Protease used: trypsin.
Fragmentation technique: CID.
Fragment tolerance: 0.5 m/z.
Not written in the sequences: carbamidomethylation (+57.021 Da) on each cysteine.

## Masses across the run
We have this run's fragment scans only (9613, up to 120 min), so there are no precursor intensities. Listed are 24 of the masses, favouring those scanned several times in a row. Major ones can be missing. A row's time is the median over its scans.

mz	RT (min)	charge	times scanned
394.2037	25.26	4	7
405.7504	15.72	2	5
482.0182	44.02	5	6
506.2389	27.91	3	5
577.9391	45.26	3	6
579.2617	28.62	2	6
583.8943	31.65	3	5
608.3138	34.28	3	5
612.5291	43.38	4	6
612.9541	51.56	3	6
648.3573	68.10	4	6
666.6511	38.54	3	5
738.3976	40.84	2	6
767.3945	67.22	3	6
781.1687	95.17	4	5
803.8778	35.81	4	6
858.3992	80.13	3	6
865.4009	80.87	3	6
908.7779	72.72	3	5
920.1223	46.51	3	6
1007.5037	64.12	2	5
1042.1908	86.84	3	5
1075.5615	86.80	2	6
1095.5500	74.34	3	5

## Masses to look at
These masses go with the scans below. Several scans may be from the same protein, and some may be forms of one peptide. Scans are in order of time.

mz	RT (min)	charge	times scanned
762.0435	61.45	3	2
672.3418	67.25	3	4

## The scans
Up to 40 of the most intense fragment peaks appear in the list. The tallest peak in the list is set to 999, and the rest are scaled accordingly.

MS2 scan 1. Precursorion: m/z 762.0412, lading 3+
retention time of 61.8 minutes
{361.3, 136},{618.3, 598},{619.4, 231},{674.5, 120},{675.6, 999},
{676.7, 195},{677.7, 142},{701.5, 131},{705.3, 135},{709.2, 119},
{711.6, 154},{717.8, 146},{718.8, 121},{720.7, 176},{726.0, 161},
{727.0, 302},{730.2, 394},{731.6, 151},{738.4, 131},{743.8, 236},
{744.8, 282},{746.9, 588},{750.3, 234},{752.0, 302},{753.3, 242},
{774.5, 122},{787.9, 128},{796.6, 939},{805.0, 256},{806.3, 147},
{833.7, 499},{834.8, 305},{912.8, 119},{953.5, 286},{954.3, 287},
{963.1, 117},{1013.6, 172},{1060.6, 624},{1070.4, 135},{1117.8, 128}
Assignment: YGAAVVVMAFDEVGQADTRER (prob. 60%) / GSLSAMELSTISSGENTESQKK (prob. 20%) / other (prob. 20%)
Ion assignments for the leading candidate: 705.3 -> b14++; 805.0 -> b16++; 912.8 -> b18++; 1013.6 -> y9-H2O; 618.3 -> b12-H2O++

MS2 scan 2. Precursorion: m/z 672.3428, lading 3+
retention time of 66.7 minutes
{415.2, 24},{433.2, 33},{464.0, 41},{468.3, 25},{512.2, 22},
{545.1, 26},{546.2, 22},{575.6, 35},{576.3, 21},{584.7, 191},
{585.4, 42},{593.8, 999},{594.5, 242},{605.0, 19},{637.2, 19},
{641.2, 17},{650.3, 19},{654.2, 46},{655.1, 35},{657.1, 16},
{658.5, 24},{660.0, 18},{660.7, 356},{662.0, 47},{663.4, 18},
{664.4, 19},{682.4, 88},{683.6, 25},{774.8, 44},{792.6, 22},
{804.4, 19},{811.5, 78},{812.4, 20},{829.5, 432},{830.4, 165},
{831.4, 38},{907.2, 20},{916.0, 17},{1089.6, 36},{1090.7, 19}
Assignment: [Carbamyl]-TNRVMALPDEQATLDLGK (prob. 30%) / other (prob. 70%)
Ion assignments: 1089.6 -> y10; 593.8 -> y11++; 829.5 -> b7; 464.0 -> b8++; 584.7 -> y11-H2O++; 811.5 -> b7-H2O; 512.2 -> b9-H2O++; 812.4 -> b7-H2O iso1; 830.4 -> b7 iso1; 1090.7 -> y10 iso1

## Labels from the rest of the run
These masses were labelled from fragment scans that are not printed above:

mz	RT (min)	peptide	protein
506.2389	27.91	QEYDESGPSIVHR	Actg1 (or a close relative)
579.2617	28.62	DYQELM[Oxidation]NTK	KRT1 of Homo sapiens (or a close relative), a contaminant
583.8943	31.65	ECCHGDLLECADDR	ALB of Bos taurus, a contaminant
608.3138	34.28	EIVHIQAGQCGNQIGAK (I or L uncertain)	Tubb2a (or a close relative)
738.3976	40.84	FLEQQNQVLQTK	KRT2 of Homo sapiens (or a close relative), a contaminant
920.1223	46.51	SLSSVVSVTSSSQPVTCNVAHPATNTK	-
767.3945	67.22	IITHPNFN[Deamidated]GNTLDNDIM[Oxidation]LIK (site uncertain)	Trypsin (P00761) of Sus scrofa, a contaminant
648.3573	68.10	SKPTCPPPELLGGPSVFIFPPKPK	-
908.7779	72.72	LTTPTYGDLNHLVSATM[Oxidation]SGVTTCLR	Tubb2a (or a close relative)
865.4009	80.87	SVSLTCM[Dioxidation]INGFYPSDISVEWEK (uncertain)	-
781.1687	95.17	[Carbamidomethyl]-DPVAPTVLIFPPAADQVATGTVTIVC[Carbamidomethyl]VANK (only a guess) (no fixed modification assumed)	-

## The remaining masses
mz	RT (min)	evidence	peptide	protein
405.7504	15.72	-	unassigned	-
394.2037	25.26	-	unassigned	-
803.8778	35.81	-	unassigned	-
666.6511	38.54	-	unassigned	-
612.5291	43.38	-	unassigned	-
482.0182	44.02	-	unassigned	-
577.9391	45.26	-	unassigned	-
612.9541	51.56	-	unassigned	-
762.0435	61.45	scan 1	YGAAVVVMAFDEVGQADTRER (uncertain)	-
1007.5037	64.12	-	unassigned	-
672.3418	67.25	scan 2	[Carbamyl]-TNRVMALPDEQATLDLGK (only a guess)	-
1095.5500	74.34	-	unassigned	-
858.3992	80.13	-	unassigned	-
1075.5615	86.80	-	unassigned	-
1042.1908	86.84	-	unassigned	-